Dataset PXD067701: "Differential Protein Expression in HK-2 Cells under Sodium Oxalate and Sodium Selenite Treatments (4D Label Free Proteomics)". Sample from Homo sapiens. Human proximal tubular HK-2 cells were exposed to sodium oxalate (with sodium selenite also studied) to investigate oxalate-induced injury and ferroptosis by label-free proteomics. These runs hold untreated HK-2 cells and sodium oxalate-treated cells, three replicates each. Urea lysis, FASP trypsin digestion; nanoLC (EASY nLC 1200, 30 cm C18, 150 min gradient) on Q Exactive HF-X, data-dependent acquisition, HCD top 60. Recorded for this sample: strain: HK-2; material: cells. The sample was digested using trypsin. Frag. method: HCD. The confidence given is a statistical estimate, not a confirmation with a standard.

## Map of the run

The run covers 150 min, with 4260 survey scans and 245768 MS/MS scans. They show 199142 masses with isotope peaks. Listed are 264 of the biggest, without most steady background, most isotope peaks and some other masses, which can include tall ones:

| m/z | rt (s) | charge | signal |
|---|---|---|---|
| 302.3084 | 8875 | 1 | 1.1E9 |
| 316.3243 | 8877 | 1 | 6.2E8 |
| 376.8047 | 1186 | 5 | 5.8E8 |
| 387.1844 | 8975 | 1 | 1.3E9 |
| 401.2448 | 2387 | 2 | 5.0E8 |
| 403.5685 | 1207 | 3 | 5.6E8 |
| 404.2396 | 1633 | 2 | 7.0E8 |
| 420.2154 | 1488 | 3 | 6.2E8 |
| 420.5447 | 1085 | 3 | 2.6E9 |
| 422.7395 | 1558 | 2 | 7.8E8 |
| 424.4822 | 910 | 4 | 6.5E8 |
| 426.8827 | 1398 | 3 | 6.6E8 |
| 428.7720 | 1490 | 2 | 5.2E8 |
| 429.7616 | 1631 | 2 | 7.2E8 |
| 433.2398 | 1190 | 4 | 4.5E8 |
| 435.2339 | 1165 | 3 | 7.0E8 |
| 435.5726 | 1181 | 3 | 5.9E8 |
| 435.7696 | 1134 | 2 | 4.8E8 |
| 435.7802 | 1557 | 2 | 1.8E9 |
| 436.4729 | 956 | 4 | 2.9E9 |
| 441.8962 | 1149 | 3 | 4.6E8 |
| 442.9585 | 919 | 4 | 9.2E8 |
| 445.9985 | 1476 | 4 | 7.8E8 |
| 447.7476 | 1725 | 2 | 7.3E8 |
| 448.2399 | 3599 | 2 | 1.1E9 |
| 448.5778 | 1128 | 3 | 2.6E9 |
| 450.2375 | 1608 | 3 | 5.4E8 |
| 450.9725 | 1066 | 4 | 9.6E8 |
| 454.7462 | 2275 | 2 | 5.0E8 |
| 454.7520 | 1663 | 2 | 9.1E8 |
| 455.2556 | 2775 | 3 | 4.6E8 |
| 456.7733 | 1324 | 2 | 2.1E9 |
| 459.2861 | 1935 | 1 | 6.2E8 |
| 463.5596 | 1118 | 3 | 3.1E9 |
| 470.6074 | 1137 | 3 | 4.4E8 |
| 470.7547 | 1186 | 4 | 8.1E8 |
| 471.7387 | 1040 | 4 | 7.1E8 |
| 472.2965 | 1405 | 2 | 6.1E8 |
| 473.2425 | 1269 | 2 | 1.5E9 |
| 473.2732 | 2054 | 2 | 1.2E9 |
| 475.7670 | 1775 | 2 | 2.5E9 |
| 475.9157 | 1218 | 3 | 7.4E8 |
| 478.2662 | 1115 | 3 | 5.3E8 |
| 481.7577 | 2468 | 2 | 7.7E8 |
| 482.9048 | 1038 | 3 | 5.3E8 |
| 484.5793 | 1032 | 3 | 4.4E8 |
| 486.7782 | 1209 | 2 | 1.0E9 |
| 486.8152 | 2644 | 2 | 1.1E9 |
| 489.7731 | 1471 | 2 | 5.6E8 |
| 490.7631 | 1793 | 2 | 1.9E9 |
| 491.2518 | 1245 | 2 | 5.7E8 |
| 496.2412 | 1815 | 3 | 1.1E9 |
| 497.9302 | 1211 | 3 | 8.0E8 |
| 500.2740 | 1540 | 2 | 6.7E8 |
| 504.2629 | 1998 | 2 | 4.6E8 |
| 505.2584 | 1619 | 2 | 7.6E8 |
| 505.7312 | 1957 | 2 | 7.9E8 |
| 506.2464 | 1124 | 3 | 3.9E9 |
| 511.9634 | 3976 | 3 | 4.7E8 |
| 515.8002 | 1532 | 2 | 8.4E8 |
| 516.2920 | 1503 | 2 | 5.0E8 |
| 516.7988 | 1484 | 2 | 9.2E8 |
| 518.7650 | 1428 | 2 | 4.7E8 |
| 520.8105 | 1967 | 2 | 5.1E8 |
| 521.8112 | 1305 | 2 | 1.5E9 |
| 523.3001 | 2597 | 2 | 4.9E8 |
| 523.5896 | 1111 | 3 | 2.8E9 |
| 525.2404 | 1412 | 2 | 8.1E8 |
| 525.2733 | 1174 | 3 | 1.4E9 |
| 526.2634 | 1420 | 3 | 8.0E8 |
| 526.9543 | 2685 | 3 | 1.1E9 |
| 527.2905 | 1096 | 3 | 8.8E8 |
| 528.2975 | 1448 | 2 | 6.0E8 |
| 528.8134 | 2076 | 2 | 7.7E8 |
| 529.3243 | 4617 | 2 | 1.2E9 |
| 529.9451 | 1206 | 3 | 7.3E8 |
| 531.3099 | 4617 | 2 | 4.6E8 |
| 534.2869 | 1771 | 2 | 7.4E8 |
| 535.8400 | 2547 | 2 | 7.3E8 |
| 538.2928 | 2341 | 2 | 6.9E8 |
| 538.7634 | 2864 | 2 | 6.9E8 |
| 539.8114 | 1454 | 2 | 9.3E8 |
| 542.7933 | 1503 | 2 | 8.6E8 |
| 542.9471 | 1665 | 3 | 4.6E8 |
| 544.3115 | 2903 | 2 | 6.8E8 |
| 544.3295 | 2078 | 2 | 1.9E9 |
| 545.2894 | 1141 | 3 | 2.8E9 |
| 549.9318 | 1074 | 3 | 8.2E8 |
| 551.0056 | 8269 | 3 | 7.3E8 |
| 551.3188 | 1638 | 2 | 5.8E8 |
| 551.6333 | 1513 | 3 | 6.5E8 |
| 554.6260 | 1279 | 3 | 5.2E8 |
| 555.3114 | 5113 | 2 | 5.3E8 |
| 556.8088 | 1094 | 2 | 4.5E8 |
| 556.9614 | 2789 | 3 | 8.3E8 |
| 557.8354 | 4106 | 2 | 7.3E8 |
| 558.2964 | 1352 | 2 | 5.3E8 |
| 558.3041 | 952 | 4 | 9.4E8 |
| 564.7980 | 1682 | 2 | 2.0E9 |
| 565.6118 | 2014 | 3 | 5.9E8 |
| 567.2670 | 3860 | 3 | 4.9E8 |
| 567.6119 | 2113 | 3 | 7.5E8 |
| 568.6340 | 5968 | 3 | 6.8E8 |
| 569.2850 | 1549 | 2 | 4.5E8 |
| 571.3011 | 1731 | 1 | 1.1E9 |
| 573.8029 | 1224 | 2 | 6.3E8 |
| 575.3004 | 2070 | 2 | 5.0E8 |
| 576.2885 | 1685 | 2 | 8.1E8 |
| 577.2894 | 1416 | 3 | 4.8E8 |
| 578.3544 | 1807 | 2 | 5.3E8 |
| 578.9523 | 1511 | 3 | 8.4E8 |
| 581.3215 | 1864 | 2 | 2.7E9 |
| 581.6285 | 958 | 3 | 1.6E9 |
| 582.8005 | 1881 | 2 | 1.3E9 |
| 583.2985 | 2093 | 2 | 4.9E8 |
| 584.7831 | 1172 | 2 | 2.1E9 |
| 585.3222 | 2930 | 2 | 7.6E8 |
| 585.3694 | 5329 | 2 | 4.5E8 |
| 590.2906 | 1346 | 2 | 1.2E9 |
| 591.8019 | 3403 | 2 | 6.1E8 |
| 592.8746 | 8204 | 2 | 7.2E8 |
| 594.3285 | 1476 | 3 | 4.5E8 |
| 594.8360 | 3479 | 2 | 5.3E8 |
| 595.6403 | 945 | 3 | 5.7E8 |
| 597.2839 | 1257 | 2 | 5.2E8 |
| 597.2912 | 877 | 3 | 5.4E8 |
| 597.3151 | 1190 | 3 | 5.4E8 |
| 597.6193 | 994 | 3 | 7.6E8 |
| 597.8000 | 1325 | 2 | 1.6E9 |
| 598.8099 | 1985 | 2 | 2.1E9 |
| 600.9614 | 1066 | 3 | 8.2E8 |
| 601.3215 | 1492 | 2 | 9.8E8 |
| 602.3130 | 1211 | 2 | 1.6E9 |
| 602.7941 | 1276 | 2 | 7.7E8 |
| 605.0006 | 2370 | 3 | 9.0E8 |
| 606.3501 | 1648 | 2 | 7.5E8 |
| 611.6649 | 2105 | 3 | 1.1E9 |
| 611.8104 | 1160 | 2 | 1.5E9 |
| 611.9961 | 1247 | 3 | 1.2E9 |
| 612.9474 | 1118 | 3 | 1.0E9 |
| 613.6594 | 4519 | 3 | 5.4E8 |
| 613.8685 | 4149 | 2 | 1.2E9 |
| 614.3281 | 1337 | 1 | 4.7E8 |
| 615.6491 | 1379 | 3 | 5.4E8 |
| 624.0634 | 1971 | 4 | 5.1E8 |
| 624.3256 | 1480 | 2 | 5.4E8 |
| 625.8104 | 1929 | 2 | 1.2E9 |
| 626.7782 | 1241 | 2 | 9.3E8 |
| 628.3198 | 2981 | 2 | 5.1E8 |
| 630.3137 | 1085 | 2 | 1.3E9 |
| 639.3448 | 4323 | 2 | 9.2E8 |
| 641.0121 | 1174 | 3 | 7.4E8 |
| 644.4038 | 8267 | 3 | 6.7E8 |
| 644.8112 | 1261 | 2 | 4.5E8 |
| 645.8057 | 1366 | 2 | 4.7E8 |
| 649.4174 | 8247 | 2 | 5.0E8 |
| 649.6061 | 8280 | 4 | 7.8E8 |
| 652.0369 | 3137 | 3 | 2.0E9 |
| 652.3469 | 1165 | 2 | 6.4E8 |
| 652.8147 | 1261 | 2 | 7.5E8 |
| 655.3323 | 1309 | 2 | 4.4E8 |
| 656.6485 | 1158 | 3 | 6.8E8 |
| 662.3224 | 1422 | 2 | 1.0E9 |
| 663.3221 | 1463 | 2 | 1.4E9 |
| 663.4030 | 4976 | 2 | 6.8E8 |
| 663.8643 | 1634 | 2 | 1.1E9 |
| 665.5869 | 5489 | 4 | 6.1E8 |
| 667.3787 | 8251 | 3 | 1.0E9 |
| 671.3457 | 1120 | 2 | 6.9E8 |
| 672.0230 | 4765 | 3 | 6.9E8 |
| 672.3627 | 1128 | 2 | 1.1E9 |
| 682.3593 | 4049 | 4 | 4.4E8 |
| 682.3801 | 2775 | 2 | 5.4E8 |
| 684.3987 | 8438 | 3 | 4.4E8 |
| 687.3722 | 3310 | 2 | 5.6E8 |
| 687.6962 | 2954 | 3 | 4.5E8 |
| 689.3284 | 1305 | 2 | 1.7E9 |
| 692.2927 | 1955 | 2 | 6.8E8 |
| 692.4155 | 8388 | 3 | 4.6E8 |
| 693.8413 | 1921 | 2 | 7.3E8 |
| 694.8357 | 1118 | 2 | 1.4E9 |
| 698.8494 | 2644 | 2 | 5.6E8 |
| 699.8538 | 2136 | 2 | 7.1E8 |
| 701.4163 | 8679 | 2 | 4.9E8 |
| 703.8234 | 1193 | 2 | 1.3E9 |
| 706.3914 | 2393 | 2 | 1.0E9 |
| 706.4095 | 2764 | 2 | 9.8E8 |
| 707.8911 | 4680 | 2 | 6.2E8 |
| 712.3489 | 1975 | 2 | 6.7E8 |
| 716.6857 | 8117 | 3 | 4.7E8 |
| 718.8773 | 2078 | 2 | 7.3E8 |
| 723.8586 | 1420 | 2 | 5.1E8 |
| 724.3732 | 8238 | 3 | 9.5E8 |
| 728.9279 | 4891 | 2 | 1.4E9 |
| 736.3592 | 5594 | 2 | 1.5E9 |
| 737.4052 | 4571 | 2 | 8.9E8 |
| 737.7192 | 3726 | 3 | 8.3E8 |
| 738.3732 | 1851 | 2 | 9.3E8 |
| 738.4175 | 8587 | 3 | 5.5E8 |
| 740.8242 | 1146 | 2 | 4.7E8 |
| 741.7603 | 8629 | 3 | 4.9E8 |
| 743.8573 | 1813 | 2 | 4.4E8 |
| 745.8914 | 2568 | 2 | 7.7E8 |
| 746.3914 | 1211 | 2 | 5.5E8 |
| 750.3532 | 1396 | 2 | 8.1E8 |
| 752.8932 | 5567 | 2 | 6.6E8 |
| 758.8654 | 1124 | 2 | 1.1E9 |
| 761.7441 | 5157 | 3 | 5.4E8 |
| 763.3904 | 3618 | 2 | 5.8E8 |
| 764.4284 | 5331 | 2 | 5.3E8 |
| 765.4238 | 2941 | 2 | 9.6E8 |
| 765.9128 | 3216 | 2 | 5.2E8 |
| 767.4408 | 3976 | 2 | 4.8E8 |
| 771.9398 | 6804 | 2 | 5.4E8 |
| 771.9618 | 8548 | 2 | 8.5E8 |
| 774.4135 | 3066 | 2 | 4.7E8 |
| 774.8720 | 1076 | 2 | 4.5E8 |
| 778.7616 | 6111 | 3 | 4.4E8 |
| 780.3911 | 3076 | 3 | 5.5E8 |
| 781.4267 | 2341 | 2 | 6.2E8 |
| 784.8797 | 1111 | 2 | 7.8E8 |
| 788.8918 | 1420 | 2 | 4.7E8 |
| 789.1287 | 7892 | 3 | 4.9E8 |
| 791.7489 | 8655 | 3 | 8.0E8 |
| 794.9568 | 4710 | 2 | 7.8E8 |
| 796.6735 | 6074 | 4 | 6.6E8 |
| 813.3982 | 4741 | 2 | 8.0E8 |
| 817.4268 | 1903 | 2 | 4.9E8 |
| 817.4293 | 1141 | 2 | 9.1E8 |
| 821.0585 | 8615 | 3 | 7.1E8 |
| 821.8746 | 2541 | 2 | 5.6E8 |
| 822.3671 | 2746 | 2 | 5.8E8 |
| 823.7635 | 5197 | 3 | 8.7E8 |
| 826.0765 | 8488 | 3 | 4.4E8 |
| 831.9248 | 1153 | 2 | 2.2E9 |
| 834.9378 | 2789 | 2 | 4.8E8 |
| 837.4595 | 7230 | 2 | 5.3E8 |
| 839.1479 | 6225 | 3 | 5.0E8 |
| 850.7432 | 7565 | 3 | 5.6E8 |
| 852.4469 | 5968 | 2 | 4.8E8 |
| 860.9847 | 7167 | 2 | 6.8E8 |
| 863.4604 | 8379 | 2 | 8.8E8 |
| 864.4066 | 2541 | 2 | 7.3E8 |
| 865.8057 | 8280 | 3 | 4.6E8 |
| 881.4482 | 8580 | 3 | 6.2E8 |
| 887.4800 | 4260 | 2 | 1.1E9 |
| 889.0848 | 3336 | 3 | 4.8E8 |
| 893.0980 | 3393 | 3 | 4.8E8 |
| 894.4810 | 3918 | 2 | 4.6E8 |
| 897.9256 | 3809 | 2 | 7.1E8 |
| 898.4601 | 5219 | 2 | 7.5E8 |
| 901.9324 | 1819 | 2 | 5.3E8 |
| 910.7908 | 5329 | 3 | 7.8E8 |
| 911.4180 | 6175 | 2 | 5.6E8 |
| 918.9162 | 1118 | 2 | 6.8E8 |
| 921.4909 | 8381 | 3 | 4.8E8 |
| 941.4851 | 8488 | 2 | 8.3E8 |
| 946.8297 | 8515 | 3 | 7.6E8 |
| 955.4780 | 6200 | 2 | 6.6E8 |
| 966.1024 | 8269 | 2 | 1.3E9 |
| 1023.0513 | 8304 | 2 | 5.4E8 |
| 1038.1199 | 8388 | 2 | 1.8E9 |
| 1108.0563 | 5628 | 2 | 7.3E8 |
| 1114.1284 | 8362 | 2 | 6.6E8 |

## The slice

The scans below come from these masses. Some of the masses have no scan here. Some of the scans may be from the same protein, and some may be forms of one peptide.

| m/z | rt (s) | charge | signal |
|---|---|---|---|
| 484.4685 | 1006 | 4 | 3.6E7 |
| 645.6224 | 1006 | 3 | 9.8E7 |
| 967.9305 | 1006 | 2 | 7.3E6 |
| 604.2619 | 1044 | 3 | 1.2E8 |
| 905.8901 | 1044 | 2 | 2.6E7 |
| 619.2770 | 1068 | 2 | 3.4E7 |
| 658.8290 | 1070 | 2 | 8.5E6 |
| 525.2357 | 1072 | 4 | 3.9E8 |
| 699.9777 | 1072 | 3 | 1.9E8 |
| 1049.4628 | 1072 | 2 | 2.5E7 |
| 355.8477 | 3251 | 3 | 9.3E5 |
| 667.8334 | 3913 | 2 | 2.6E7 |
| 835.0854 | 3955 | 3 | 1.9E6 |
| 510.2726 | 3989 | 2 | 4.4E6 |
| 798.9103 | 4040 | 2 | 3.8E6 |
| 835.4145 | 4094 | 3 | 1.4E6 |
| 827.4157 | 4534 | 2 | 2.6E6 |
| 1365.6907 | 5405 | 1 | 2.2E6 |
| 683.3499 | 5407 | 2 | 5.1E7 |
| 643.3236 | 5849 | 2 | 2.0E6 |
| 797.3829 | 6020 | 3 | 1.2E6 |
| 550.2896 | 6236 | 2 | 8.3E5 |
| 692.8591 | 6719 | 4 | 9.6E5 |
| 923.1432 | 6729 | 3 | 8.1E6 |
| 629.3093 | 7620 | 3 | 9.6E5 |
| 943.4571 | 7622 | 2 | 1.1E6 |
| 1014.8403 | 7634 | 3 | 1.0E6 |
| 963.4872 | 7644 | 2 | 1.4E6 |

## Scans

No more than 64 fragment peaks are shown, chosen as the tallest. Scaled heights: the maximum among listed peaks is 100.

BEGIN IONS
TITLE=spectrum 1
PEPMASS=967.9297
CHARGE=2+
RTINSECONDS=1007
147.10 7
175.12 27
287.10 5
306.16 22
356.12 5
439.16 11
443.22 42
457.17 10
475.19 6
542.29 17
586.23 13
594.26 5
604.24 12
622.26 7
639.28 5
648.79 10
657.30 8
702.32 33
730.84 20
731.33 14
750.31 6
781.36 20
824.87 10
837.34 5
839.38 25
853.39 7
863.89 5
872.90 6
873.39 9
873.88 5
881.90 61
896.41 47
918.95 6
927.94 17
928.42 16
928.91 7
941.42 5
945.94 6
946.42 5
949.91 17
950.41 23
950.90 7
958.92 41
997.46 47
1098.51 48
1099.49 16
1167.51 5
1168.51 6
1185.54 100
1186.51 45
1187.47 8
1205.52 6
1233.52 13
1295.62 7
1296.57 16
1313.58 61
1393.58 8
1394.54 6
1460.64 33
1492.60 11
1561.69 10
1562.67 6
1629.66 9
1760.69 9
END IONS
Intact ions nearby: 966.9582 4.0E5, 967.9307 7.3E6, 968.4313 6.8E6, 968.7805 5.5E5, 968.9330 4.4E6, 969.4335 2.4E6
Top candidate: GDGGSTFQSTTGHC[+57.0215]VHMR (prob. 99%)
From: Heterogeneous nuclear ribonucleoprotein H (HNRNPH1, P31943)
Peak annotations: {"1185.54": "y10", "1313.58": "y11", "881.90": "y16^2+", "1098.51": "y9", "896.41": "y7", "997.46": "y8", "443.22": "y3", "958.92": "parent-H2O^2+", "702.32": "y5", "1460.64": "y12", "175.12": "y1", "839.38": "y6", "306.16": "y2", "781.36": "y13^2+", "730.84": "y12^2+", "542.29": "y4", "1296.57": "y11-NH3", "1233.52": "b13", "604.24": "b7-H2O", "1492.60": "b15", "457.17": "b6-H2O", "648.79": "y11-NH3^2+", "1561.69": "y13", "824.87": "y14^2+", "1629.66": "b16", "873.39": "y16-NH3^2+", "1760.69": "b17", "1393.58": "b14", "657.30": "y11^2+", "853.39": "y15^2+", "622.26": "b7", "872.90": "y16-H2O^2+", "475.19": "b6", "750.31": "b8", "1168.51": "y10-NH3", "356.12": "b5-H2O", "837.34": "b9", "287.10": "b4", "594.26": "a7", "1167.51": "y10-H2O"}

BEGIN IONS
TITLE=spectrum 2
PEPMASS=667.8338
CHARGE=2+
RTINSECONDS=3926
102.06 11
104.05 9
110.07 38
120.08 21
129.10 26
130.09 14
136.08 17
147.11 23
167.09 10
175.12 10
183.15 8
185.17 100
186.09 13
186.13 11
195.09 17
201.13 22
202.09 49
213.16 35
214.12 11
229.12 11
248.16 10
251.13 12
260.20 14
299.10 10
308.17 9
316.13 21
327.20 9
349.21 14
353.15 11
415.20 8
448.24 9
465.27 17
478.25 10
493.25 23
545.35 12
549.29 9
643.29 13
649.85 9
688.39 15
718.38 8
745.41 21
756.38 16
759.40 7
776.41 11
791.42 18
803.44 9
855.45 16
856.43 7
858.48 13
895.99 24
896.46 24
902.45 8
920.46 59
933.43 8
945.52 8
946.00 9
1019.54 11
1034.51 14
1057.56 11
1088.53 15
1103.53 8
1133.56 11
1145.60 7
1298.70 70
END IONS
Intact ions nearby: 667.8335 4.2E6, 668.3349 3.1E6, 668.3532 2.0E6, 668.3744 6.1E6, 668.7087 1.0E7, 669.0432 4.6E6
Top candidate: SNNVEMDWVLK (prob. 99%)
From: Heterogeneous nuclear ribonucleoprotein H (HNRNPH1, P31943)
Peak annotations: {"920.46": "y7", "202.09": "b2", "129.10": "y1-H2O", "147.11": "y1", "316.13": "b3", "791.42": "y6", "260.20": "y2", "130.09": "y1-NH3", "545.35": "y4", "102.06": "E immonium", "1133.56": "y9", "1019.54": "y8", "299.10": "b3-NH3", "104.05": "M immonium", "415.20": "b4", "902.45": "y7-H2O"}
Probable second peptide in the scan: NHYEVLVLGGGSGGITMAAR, charge 3, m/z 668.02; its peaks: y1 175.12, y4 448.24, y5 549.29, b5 643.29, b6 756.38, b7 855.45, y12 1034.51

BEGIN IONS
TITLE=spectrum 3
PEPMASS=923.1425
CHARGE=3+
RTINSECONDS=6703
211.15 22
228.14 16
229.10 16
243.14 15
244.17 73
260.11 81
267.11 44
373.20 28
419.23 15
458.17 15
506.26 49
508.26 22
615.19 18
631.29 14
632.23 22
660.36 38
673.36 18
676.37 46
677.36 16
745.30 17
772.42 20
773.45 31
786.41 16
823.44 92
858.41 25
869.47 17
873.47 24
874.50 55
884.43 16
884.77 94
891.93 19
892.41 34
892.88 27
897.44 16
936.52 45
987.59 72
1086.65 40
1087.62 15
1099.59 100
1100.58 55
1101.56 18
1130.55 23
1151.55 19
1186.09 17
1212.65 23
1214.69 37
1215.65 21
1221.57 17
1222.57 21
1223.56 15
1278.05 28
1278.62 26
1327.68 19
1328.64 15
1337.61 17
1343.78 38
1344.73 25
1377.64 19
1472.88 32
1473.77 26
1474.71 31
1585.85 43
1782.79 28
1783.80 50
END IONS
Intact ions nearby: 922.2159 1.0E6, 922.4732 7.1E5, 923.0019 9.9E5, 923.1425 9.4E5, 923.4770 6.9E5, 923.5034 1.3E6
Top candidate: HEIQPYEIALVHWENEELNYIK (prob. 60%)
From: Required for meiotic nuclear division protein 1 homolog (RMND1, Q9NWS8), if the peptide is right
Peak annotations: {"267.11": "b2", "1474.71": "y11", "1130.55": "y18^2+", "508.26": "b4", "1151.55": "y9", "1186.09": "y19-NH3^2+", "1337.61": "y10"}

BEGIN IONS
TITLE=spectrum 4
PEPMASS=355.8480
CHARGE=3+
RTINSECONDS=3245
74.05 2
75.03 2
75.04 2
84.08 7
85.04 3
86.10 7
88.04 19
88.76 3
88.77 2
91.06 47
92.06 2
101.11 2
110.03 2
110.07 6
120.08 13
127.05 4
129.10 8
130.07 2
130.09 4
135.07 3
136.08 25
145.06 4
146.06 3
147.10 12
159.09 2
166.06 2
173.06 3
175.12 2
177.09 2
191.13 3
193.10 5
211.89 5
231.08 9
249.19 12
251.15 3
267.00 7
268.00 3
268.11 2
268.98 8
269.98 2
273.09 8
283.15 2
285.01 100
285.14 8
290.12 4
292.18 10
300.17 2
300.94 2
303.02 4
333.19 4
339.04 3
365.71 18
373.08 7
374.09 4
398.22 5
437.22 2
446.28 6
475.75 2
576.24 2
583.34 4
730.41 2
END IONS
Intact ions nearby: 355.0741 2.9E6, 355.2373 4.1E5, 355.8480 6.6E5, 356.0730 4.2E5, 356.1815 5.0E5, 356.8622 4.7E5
Top candidate: DGYFHLWK (prob. 90%)
From: DDB1- and CUL4-associated factor 12-like protein 1 (DCAF12L1, Q5VU92) (or a close relative)
Peak annotations: {"136.08": "Y immonium", "88.04": "a1", "365.71": "y5^2+", "120.08": "F immonium", "292.18": "y4^2+", "129.10": "y1-H2O", "84.08": "K-NH3 immonium", "86.10": "L/I immonium", "110.07": "H immonium", "446.28": "y3", "398.22": "internal FHL", "583.34": "y4", "130.09": "y1-NH3", "145.06": "a2", "333.19": "y2", "173.06": "b2", "475.75": "y7^2+", "730.41": "y5", "101.11": "K immonium", "159.09": "W immonium"}

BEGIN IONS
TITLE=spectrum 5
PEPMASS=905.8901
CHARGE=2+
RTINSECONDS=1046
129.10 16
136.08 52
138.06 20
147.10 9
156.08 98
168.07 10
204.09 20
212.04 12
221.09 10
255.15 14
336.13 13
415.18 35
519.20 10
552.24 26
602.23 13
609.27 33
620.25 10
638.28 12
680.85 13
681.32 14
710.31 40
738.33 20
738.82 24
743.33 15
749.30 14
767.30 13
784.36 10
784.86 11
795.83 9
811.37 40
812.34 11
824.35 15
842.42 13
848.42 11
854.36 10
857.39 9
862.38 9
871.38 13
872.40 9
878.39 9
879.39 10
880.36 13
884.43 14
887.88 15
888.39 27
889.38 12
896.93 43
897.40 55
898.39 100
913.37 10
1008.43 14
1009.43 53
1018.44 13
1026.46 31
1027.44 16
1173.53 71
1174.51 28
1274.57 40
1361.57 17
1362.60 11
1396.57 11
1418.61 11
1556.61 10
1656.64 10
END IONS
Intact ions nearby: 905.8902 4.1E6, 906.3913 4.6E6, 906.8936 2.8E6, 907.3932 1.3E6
Top candidate: YGDGGSTFQSTTGHC[+57.0215]VH (prob. 99%)
From: Heterogeneous nuclear ribonucleoprotein H (HNRNPH1, P31943)
Peak annotations: {"898.39": "y8", "156.08": "y1", "1173.53": "y10", "1009.43": "y9-NH3", "136.08": "Y immonium", "811.37": "y7", "1274.57": "y11", "710.31": "y6", "415.18": "y3", "609.27": "y5", "1026.46": "y9", "552.24": "y4", "738.82": "y14^2+ 13C", "738.33": "y14^2+", "1361.57": "y12", "824.35": "y16^2+", "255.15": "y2", "1008.43": "y9-H2O", "767.30": "b8-H2O", "336.13": "b3", "880.36": "y8-H2O", "1396.57": "b14", "1418.61": "y13", "221.09": "b2", "519.20": "b6-H2O", "1556.61": "b15", "913.37": "b9", "795.83": "y15^2+"}

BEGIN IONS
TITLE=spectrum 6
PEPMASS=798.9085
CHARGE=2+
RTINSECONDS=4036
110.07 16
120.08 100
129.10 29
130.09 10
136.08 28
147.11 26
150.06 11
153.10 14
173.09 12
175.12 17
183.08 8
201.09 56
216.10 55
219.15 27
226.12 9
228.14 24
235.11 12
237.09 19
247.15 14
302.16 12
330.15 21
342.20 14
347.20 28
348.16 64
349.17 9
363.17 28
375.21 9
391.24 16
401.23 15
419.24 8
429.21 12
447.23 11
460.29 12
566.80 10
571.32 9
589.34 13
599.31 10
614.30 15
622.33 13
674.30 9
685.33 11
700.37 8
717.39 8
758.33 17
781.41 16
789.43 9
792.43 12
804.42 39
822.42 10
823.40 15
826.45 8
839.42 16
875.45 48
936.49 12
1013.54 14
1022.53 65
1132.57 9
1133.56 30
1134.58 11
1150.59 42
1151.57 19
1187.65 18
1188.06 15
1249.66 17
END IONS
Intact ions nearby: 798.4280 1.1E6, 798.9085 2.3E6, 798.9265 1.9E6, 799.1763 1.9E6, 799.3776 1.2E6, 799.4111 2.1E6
Top candidate: EAFVQFASQEIAEK (prob. 50%); else EAFVQFASQELAEK (prob. 50%)
These differ only by I and L, which have the same mass.
From: Heterogeneous nuclear ribonucleoprotein H (HNRNPH1, P31943) (or a close relative)
Peak annotations for the leading candidate: {"120.08": "F immonium", "1022.53": "y9", "348.16": "b3", "201.09": "b2", "216.10": "internal SQ", "875.45": "y8", "1150.59": "y10", "804.42": "y7", "1133.56": "y10-NH3", "129.10": "y1-H2O", "347.20": "y3", "147.11": "y1", "228.14": "internal VQ", "330.15": "b3-H2O", "1249.66": "y11", "589.34": "y5", "429.21": "b4-H2O", "173.09": "a2", "460.29": "y4", "447.23": "b4", "130.09": "y1-NH3", "566.80": "y10-H2O^2+", "375.21": "internal FVQ", "1132.57": "y10-H2O", "571.32": "y5-H2O", "419.24": "a4", "717.39": "y6", "183.08": "b2-H2O", "700.37": "y6-NH3"}

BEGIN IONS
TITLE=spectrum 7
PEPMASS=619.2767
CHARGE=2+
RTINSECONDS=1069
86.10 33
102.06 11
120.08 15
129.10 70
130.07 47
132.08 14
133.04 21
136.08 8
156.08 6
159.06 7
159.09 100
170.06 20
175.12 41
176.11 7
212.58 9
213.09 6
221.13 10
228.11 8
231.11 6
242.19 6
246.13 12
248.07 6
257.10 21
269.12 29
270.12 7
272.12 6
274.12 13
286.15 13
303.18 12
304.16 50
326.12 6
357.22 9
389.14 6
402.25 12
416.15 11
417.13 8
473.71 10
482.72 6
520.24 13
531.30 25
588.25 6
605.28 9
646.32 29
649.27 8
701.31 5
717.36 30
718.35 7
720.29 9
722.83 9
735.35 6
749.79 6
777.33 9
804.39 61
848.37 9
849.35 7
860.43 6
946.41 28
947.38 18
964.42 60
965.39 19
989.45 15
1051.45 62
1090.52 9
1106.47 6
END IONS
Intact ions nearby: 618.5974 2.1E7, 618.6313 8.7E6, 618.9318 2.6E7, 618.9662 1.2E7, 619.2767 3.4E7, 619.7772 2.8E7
Top candidate: WSC[+57.0215]SADEVQR (prob. 99%)
From: Heterogeneous nuclear ribonucleoprotein H (HNRNPH1, P31943)
Peak annotations: {"159.09": "W immonium", "1051.45": "y9", "804.39": "y7", "964.42": "y8", "175.12": "y1", "717.36": "y6", "646.32": "y5", "946.41": "y8-H2O", "531.30": "y4", "133.04": "C(cam) immonium", "274.12": "b2", "286.15": "y2-NH3", "246.13": "a2", "303.18": "y2", "402.25": "y3", "102.06": "E immonium", "473.71": "y8-H2O^2+", "248.07": "internal SC[+57.0215]", "482.72": "y8^2+"}

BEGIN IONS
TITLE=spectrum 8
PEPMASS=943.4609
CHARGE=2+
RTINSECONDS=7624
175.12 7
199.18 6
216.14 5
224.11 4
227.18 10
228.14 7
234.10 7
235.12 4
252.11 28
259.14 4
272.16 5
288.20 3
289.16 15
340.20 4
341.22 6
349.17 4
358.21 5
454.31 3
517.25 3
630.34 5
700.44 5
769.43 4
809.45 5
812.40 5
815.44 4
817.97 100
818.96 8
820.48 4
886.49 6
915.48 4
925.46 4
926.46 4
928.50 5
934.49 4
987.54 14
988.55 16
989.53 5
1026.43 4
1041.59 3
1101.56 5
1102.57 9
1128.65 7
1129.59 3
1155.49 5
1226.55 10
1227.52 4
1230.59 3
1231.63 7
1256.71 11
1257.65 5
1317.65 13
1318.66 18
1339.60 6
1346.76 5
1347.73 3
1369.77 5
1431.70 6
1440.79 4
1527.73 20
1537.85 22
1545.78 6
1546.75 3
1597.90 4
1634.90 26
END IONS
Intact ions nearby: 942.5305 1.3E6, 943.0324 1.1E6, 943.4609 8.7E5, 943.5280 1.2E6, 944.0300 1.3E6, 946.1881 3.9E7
Top candidate: SALFQLAEMC[+57.0215]LASEGMK (prob. 90%)
From: HMG box transcription factor BBX (BBX, Q8WY36)
Peak annotations: {"1318.66": "b12-H2O 13C", "1317.65": "b12-H2O", "1339.60": "y12", "1155.49": "y10", "272.16": "b3", "1026.43": "y9"}
Probable second peptide in the scan: GGHPPAIQSLINLLADNR, charge 2, m/z 943.53; its peaks: y1 175.12, b3 252.11, b6 517.25, b7 630.34, y7 815.44, y12 1369.77

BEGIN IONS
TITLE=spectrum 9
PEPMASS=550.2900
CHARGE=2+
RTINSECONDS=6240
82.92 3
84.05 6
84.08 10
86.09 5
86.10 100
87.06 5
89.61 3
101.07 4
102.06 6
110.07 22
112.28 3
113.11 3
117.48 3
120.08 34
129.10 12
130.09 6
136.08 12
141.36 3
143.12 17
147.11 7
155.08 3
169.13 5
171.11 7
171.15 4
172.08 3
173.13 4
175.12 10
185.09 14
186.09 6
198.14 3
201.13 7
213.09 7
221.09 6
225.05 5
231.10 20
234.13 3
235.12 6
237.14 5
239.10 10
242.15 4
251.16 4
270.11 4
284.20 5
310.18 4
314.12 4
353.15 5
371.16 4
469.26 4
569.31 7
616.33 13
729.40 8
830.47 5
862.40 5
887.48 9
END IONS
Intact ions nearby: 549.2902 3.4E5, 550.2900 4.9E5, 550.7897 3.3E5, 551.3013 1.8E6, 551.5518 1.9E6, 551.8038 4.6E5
Top candidate: DPGTIFFFR (prob. 99%)
From: Required for meiotic nuclear division protein 1 homolog (RMND1, Q9NWS8)
Peak annotations: {"86.10": "L/I immonium", "120.08": "F immonium", "185.09": "a2", "616.33": "y4", "175.12": "y1", "887.48": "y7", "729.40": "y5", "213.09": "b2", "353.15": "b4-H2O", "830.47": "y6", "469.26": "y3", "270.11": "b3", "371.16": "b4", "155.08": "internal PG"}

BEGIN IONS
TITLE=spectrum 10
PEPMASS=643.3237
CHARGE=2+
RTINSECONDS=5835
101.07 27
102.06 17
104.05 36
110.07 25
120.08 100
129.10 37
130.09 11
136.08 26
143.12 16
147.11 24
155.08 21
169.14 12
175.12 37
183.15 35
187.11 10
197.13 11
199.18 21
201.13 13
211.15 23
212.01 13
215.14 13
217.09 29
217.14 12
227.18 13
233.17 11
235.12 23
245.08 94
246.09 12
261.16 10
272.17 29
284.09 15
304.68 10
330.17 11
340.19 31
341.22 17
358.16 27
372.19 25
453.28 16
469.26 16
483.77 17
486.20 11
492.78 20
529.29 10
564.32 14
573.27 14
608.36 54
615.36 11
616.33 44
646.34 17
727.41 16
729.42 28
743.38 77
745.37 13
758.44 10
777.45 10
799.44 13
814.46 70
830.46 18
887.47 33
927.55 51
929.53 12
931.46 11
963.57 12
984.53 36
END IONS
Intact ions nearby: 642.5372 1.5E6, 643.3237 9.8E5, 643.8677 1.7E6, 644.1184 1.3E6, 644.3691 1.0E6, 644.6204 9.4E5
Relative to scan 9, the neutral mass is about 186.07 Da heavier. Recurring here: scan 9's y1, y3, y4, y5, y6 and y7.
Top candidate: EGDPGTIFFFR (prob. 99%)
From: Required for meiotic nuclear division protein 1 homolog (RMND1, Q9NWS8)
Peak annotations: {"120.08": "F immonium", "616.33": "y4", "175.12": "y1", "984.53": "y8", "887.47": "y7", "729.42": "y5", "492.78": "y8^2+", "830.46": "y6", "102.06": "a1", "483.77": "y8-H2O^2+", "469.26": "y3", "284.09": "b3-H2O"}

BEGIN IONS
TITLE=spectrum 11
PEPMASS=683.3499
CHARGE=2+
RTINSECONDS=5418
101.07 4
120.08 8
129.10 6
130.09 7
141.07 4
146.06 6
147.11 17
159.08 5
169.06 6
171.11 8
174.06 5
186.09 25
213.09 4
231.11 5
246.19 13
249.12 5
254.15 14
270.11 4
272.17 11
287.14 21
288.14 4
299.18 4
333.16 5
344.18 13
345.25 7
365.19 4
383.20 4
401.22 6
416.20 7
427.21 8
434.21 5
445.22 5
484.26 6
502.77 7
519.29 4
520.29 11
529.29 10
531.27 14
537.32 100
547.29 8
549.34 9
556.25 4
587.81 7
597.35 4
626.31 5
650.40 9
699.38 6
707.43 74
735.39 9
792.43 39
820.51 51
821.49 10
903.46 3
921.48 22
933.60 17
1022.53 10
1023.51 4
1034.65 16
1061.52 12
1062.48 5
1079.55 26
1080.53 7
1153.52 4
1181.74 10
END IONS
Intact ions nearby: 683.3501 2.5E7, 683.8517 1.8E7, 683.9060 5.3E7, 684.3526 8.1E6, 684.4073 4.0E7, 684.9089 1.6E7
Top candidate: [+42.0106]-MLGTEGGEGFVVK (prob. 99%)
From: Heterogeneous nuclear ribonucleoprotein H (HNRNPH1, P31943)
Peak annotations: {"792.43": "y8", "1079.55": "y11", "921.48": "y9", "287.14": "b2", "147.11": "y1", "531.27": "y11-H2O^2+", "246.19": "y2", "1022.53": "y10", "549.34": "y5", "120.08": "F immonium", "427.21": "b4-H2O", "587.81": "y12-H2O^2+", "345.25": "y3", "502.77": "y10-H2O^2+", "130.09": "y1-NH3", "129.10": "y1-H2O", "146.06": "a1", "174.06": "b1", "445.22": "b4", "556.25": "b5-H2O", "903.46": "y9-H2O"}

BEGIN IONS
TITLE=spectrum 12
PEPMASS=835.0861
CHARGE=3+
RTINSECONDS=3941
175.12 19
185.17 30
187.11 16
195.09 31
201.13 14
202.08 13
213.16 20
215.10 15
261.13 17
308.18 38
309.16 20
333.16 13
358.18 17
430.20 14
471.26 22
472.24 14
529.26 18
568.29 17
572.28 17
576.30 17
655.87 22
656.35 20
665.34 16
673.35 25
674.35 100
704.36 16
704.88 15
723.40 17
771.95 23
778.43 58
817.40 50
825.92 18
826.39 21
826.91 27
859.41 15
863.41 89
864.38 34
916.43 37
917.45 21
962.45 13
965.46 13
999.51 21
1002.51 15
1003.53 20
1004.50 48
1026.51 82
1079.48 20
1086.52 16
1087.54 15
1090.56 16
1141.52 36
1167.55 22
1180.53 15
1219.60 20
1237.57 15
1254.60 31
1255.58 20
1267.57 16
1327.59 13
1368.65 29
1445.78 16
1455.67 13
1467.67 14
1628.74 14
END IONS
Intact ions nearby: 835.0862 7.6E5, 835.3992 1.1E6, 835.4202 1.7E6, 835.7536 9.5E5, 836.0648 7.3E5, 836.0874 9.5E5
Top candidate: GHIPYPLPPNYSYGLC[+57.0215]PGNGTTK (prob. 90%)
From: Equilibrative nucleobase transporter 1 (SLC43A3, Q8NBI5)
Peak annotations: {"674.35": "y7", "863.41": "y16^2+", "778.43": "b7", "1004.50": "y10", "308.18": "b3", "195.09": "b2", "1254.60": "y12", "826.91": "b15-NH3^2+", "1167.55": "y11", "471.26": "internal IPYP", "656.35": "y7-H2O", "568.29": "b5", "665.34": "b6", "1237.57": "y12-NH3", "1628.74": "y15"}

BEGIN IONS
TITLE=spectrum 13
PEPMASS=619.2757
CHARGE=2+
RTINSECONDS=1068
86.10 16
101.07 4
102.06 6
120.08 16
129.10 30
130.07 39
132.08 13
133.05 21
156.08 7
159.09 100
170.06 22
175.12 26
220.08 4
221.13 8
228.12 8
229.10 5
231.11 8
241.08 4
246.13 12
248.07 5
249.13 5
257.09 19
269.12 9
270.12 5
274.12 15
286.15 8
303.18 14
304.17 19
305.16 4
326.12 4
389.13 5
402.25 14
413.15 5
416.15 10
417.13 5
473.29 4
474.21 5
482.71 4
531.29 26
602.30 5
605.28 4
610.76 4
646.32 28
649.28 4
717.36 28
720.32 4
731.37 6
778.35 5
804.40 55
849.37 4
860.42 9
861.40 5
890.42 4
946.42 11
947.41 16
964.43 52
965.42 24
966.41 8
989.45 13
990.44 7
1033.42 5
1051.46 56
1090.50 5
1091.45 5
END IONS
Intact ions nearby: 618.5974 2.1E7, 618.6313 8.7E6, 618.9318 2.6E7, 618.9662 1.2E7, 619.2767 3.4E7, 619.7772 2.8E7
The same precursor as scan 7 and at about the same time. The peaks in common include that scan's y2, y3, y4, y5, y6, y7, y8 and y9.
Top candidate: WSC[+57.0215]SADEVQR (prob. 99%)
From: Heterogeneous nuclear ribonucleoprotein H (HNRNPH1, P31943)
Peak annotations: {"159.09": "W immonium", "1051.46": "y9", "804.40": "y7", "964.43": "y8", "717.36": "y6", "646.32": "y5", "175.12": "y1", "531.29": "y4", "133.05": "C(cam) immonium", "947.41": "y8-NH3", "274.12": "b2", "402.25": "y3", "303.18": "y2", "246.13": "a2", "946.42": "y8-H2O", "416.15": "b3-H2O", "286.15": "y2-NH3", "102.06": "E immonium", "474.21": "y8-NH3^2+", "248.07": "internal SC[+57.0215]", "101.07": "Q immonium", "610.76": "parent-NH3^2+", "220.08": "internal SC[+57.0215]-CO"}

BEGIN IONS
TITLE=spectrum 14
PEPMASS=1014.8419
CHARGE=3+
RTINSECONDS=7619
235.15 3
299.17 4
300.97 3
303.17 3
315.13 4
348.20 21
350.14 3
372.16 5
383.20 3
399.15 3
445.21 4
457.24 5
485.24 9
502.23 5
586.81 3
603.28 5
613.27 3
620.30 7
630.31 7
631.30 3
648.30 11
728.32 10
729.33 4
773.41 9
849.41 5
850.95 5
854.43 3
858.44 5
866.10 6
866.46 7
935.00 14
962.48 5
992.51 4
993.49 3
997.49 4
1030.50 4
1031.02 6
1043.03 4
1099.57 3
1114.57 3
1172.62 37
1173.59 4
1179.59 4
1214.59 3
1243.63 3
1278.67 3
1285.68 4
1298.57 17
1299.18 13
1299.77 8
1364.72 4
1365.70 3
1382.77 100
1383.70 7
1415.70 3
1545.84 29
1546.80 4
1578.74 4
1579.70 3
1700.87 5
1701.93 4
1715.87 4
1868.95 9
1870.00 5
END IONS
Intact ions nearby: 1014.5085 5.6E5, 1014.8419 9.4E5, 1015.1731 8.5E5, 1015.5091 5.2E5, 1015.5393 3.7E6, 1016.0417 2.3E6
Top candidate: no reliable match

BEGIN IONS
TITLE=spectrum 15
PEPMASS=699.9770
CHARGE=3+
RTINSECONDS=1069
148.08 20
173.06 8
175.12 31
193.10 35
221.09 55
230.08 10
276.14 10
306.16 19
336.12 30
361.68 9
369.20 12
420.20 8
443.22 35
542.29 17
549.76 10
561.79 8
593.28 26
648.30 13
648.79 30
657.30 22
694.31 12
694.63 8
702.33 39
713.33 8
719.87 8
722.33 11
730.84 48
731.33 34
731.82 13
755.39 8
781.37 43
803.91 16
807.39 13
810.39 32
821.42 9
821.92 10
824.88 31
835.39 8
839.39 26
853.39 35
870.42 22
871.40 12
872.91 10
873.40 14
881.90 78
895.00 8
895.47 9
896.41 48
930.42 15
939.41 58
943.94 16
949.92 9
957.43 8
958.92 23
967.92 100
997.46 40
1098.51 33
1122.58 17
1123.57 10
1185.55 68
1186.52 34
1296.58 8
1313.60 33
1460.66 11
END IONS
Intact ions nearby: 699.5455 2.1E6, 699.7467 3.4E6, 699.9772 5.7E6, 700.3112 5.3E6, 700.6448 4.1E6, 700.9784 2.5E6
Against scan 1, the neutral mass is about 163.06 Da heavier. Shared peaks include that scan's y11, y11^2+, y12, y12^2+, y13^2+, y14^2+, y15^2+ and y16^2+.
Top candidate: YGDGGSTFQSTTGHC[+57.0215]VHMR (prob. 99%)
From: Heterogeneous nuclear ribonucleoprotein H (HNRNPH1, P31943)
Peak annotations: {"967.92": "y18^2+", "881.90": "y16^2+", "1185.55": "y10", "939.41": "y17^2+", "221.09": "b2", "896.41": "y7", "730.84": "y12^2+", "781.37": "y13^2+", "997.46": "y8", "702.33": "y5", "853.39": "y15^2+", "443.22": "y3", "193.10": "a2", "1098.51": "y9", "1313.60": "y11", "175.12": "y1", "824.88": "y14^2+", "648.79": "y11-NH3^2+", "336.12": "b3", "839.39": "y6", "593.28": "y10^2+", "958.92": "y18-H2O^2+", "657.30": "y11^2+", "306.16": "y2", "542.29": "y4", "930.42": "y17-H2O^2+", "873.40": "y16-NH3^2+", "648.30": "y11-H2O^2+", "694.31": "parent-NH3^3+", "722.33": "y12-NH3^2+", "1460.66": "y12", "230.08": "internal GDG", "549.76": "y9^2+", "276.14": "internal FQ", "173.06": "internal GD", "1296.58": "y11-NH3", "420.20": "y6^2+"}

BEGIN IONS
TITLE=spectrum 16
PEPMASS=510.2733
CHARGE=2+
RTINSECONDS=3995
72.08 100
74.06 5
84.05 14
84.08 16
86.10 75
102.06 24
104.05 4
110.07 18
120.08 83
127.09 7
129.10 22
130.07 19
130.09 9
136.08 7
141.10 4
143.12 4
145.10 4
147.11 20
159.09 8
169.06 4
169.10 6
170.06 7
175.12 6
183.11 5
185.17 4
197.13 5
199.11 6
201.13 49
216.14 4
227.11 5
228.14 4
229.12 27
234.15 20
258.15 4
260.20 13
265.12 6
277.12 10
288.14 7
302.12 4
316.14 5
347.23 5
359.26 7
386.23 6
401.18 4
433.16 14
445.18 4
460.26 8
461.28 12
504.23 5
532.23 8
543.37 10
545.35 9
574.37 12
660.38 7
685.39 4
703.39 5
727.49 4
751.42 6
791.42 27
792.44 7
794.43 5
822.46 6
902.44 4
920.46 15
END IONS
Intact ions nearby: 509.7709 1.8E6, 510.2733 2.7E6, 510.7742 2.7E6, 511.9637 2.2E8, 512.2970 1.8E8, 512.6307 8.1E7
Against scan 2, this peptide measures about 315.12 Da lighter. Recurring here: that scan's y1, y2, y4, y6 and y7.
Top candidate: VEMDWVLK (prob. 99%)
From: Heterogeneous nuclear ribonucleoprotein H (HNRNPH1, P31943) (or a close relative)
Peak annotations: {"72.08": "V immonium", "86.10": "L/I immonium", "201.13": "a2", "791.42": "y6", "229.12": "b2", "102.06": "E immonium", "129.10": "y1-H2O", "147.11": "y1", "84.08": "K-NH3 immonium", "920.46": "y7", "84.05": "E-H2O immonium", "433.16": "internal MDW", "260.20": "y2", "130.09": "y1-NH3", "545.35": "y4", "159.09": "W immonium", "532.23": "internal MDWV", "660.38": "y5", "104.05": "M immonium", "302.12": "internal DW", "401.18": "internal DWV"}

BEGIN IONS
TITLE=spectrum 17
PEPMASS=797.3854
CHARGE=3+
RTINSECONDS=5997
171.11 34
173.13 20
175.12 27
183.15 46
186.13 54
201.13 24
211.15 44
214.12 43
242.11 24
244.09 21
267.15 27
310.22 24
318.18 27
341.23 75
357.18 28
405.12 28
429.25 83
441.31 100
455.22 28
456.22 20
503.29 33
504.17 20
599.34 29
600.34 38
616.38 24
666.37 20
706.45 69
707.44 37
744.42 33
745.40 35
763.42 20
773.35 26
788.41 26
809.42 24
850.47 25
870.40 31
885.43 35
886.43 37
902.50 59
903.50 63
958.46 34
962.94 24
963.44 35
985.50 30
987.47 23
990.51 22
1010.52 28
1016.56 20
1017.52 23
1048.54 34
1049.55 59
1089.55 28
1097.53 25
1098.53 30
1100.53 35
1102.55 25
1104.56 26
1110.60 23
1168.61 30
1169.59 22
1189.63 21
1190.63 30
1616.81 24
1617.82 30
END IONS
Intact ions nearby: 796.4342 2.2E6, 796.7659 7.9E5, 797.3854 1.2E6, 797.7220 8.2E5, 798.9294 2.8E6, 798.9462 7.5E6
Top candidate: TSETEGWVVSSESC[+57.0215]SFLSIGAR with an M+1 precursor (prob. 80%)
From: Amidophosphoribosyltransferase (PPAT, Q06203), if the peptide is right
Peak annotations: {"503.29": "y5", "1098.53": "y10 13C", "1010.52": "y9", "175.12": "y1", "1097.53": "y10", "850.47": "y8", "616.38": "y6"}

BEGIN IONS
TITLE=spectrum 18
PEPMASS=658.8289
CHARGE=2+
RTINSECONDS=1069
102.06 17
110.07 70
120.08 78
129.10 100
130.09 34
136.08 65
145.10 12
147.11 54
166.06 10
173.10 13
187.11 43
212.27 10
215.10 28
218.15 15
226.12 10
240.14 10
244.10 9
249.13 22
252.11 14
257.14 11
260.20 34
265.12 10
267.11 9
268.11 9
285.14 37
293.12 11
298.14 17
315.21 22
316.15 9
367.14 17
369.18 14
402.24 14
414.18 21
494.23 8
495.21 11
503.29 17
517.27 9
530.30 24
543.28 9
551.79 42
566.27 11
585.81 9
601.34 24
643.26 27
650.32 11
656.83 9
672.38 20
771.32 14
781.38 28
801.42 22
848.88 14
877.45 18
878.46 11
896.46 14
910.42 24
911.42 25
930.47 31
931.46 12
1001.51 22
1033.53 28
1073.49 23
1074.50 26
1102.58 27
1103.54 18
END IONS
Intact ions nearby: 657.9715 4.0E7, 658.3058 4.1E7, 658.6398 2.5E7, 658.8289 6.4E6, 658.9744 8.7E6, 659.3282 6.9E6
Top candidate: DVTAEEAAGASPAK (prob. 99%)
From: MARCKS-related protein (MARCKSL1, P49006)
Peak annotations: {"129.10": "y1-H2O", "147.11": "y1", "187.11": "a2", "551.79": "y12^2+", "130.09": "y1-NH3", "930.47": "y10", "215.10": "b2", "601.34": "y7", "530.30": "y6", "1001.51": "y11", "801.42": "y9", "315.21": "y3", "672.38": "y8", "102.06": "E immonium", "298.14": "b3-H2O", "218.15": "y2", "369.18": "b4-H2O", "402.24": "y4", "650.32": "parent-NH3^2+", "316.15": "b3"}

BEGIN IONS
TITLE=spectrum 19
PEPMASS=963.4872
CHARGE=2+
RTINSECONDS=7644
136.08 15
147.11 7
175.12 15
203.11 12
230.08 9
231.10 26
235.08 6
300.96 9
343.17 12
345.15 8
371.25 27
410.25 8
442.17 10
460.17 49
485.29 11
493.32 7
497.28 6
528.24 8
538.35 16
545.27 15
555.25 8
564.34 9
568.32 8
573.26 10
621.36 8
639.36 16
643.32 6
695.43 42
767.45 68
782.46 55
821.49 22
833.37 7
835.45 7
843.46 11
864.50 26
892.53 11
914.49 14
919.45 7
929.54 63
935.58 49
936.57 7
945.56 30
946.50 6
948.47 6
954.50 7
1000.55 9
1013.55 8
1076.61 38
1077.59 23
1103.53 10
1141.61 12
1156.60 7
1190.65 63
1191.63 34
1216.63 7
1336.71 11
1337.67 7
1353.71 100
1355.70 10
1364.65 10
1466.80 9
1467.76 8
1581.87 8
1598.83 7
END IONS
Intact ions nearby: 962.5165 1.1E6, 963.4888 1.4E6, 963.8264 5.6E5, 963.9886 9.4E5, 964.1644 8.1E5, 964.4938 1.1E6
Top candidate: TENDIYNFFSPLNPVR (prob. 99%)
From: Heterogeneous nuclear ribonucleoprotein H (HNRNPH1, P31943) (or a close relative)
Peak annotations: {"1353.71": "y11", "1190.65": "y10", "929.54": "y8", "782.46": "y7", "460.17": "b4", "695.43": "y6", "1076.61": "y9", "371.25": "y3", "231.10": "b2", "175.12": "y1", "136.08": "Y immonium", "203.11": "a2", "343.17": "internal NDI", "485.29": "y4", "573.26": "b5", "442.17": "b4-H2O", "1466.80": "y12", "345.15": "b3", "555.25": "b5-H2O"}

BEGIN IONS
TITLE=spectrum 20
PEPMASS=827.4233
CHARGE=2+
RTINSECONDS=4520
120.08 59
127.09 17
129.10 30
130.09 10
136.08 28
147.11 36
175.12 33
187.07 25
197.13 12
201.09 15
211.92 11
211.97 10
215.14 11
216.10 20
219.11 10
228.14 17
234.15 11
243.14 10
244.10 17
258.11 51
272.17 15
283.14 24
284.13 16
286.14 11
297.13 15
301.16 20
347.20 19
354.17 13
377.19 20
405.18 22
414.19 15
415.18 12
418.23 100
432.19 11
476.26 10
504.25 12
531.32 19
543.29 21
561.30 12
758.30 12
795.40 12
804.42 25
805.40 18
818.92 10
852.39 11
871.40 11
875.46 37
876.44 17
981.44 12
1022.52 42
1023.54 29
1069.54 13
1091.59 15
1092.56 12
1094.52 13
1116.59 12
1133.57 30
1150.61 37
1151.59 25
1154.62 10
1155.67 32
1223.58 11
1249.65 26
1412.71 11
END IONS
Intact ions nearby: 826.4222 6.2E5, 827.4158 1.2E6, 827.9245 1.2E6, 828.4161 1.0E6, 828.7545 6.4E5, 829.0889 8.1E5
Top candidate: GEAFVQFASQEIAEK (prob. 50%); else GEAFVQFASQELAEK (prob. 50%)
These differ only by I and L, which have the same mass.
From: Heterogeneous nuclear ribonucleoprotein H (HNRNPH1, P31943) (or a close relative)
Peak annotations for the leading candidate: {"120.08": "F immonium", "258.11": "b3", "1022.52": "y9", "875.46": "y8", "1133.57": "y10-NH3", "129.10": "y1-H2O", "1249.65": "y11", "187.07": "b2", "804.42": "y7", "405.18": "b4", "347.20": "y3", "504.25": "b5", "130.09": "y1-NH3"}

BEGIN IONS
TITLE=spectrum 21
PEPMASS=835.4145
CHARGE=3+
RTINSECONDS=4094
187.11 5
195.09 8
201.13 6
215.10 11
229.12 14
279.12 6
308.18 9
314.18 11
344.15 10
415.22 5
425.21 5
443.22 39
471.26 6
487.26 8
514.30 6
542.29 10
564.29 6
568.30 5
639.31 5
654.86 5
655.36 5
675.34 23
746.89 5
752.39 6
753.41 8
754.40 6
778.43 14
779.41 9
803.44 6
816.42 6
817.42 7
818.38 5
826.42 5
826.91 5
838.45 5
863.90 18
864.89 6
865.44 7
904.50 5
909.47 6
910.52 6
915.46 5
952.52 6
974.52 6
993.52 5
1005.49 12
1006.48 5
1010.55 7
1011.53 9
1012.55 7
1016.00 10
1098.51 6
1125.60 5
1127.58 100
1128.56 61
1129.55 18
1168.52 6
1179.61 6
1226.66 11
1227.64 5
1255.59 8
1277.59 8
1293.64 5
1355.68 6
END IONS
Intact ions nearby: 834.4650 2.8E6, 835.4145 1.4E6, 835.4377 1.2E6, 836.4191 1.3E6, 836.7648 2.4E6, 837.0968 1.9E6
Relative to scan 12, this peptide measures about 0.99 Da heavier. Shared peaks include scan 12's b2, b3, b5 and b7. Shifted by that mass, divided by the ion's charge: scan 12's y7 to 675.34, y10 to 1005.49, y12 to 1255.59, y16^2+ to 863.90.
Top candidate: GHIPYPLPPNYSYGLC[+57.0215]PGN[+0.9840]GTTK (prob. 60%)
From: Equilibrative nucleobase transporter 1 (SLC43A3, Q8NBI5), if the peptide is right
Peak annotations: {"675.34": "y7", "863.90": "y16^2+", "778.43": "b7", "1005.49": "y10", "308.18": "b3", "195.09": "b2", "1255.59": "y12", "826.42": "b15-H2O^2+", "568.30": "b5", "915.46": "b16^2+", "826.91": "b15-NH3^2+"}

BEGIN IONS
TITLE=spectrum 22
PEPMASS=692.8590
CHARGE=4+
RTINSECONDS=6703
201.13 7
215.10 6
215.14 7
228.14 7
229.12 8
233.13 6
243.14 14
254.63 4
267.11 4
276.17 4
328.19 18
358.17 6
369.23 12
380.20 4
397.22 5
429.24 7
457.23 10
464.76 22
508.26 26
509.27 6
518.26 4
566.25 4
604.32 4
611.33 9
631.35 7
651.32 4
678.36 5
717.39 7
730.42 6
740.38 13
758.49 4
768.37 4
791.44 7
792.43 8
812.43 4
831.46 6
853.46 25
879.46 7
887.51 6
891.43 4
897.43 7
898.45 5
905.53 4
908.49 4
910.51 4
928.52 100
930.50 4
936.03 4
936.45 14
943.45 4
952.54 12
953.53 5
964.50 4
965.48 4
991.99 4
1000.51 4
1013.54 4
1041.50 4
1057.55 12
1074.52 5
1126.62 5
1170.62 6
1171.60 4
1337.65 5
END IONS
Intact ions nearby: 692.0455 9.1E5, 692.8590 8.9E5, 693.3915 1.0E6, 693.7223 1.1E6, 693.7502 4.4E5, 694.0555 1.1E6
Top candidate: HEIQPYEIALVHWENEELNYIK with an M+1 precursor (prob. 90%)
From: Required for meiotic nuclear division protein 1 homolog (RMND1, Q9NWS8)
Peak annotations: {"508.26": "b4", "740.38": "a6", "897.43": "b7", "879.46": "y14^2+", "1337.65": "y10", "768.37": "b6", "1000.51": "y16^2+", "380.20": "b3", "908.49": "y7", "991.99": "y16-NH3^2+", "254.63": "b4^2+", "267.11": "b2"}

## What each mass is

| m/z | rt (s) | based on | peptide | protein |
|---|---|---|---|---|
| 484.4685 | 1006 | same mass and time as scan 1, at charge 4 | GDGGSTFQSTTGHC[+57.0215]VHMR | HNRNPH1 |
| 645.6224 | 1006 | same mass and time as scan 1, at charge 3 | GDGGSTFQSTTGHC[+57.0215]VHMR | HNRNPH1 |
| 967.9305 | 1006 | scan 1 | GDGGSTFQSTTGHC[+57.0215]VHMR | HNRNPH1 |
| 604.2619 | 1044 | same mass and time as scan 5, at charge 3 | YGDGGSTFQSTTGHC[+57.0215]VH | HNRNPH1 |
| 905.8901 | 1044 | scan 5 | YGDGGSTFQSTTGHC[+57.0215]VH | HNRNPH1 |
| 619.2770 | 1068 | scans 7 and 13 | WSC[+57.0215]SADEVQR | HNRNPH1 |
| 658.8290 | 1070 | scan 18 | DVTAEEAAGASPAK | MARCKSL1 |
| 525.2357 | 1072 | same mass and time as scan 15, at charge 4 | YGDGGSTFQSTTGHC[+57.0215]VHMR | HNRNPH1 |
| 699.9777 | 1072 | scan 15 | YGDGGSTFQSTTGHC[+57.0215]VHMR | HNRNPH1 |
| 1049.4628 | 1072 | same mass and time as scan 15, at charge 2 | YGDGGSTFQSTTGHC[+57.0215]VHMR | HNRNPH1 |
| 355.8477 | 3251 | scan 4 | DGYFHLWK | DCAF12L1 (or a close relative) |
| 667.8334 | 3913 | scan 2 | SNNVEMDWVLK | HNRNPH1 |
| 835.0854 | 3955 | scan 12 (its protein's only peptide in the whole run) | GHIPYPLPPNYSYGLC[+57.0215]PGNGTTK | SLC43A3 (rests on one peptide) |
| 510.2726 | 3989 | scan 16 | VEMDWVLK | HNRNPH1 (or a close relative) |
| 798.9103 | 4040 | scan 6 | EAFVQFASQEIAEK (I or L uncertain) | HNRNPH1 (or a close relative) |
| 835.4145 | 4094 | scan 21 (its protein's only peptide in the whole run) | GHIPYPLPPNYSYGLC[+57.0215]PGN[+0.9840]GTTK (uncertain) | SLC43A3, if the peptide is right (rests on one peptide) |
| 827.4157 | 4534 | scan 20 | GEAFVQFASQEIAEK (I or L uncertain) | HNRNPH1 (or a close relative) |
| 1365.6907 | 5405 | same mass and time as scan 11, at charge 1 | [+42.0106]-MLGTEGGEGFVVK | HNRNPH1 |
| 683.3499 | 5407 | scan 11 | [+42.0106]-MLGTEGGEGFVVK | HNRNPH1 |
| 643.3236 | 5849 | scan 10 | EGDPGTIFFFR | RMND1 |
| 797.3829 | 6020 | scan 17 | TSETEGWVVSSESC[+57.0215]SFLSIGAR with an M+1 precursor (uncertain) | PPAT, if the peptide is right |
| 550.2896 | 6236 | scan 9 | DPGTIFFFR | RMND1 |
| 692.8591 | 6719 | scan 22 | HEIQPYEIALVHWENEELNYIK with an M+1 precursor | RMND1 |
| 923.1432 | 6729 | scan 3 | HEIQPYEIALVHWENEELNYIK (uncertain) | RMND1, if the peptide is right |
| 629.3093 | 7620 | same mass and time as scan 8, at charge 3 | SALFQLAEMC[+57.0215]LASEGMK | BBX |
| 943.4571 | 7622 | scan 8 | SALFQLAEMC[+57.0215]LASEGMK | BBX |
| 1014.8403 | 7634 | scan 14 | not assigned | - |
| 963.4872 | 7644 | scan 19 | TENDIYNFFSPLNPVR | HNRNPH1 (or a close relative) |

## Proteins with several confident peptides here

- Scans 1, 2, 5, 6, 7, 11, 13, 15, 16, 19 and 20: 10 peptides of Heterogeneous nuclear ribonucleoprotein H (HNRNPH1, P31943). These scans cover residues 2-14, 20-29, 88-98, 153-167, 276-294 and 301-316 of its 449 residues. 4 of the peptides could also come from a close relative.
- Scans 9, 10 and 22: 3 peptides of Required for meiotic nuclear division protein 1 homolog (RMND1, Q9NWS8). These scans cover residues 220-230 and 254-275 of its 449 residues. Scan 3 may belong here too.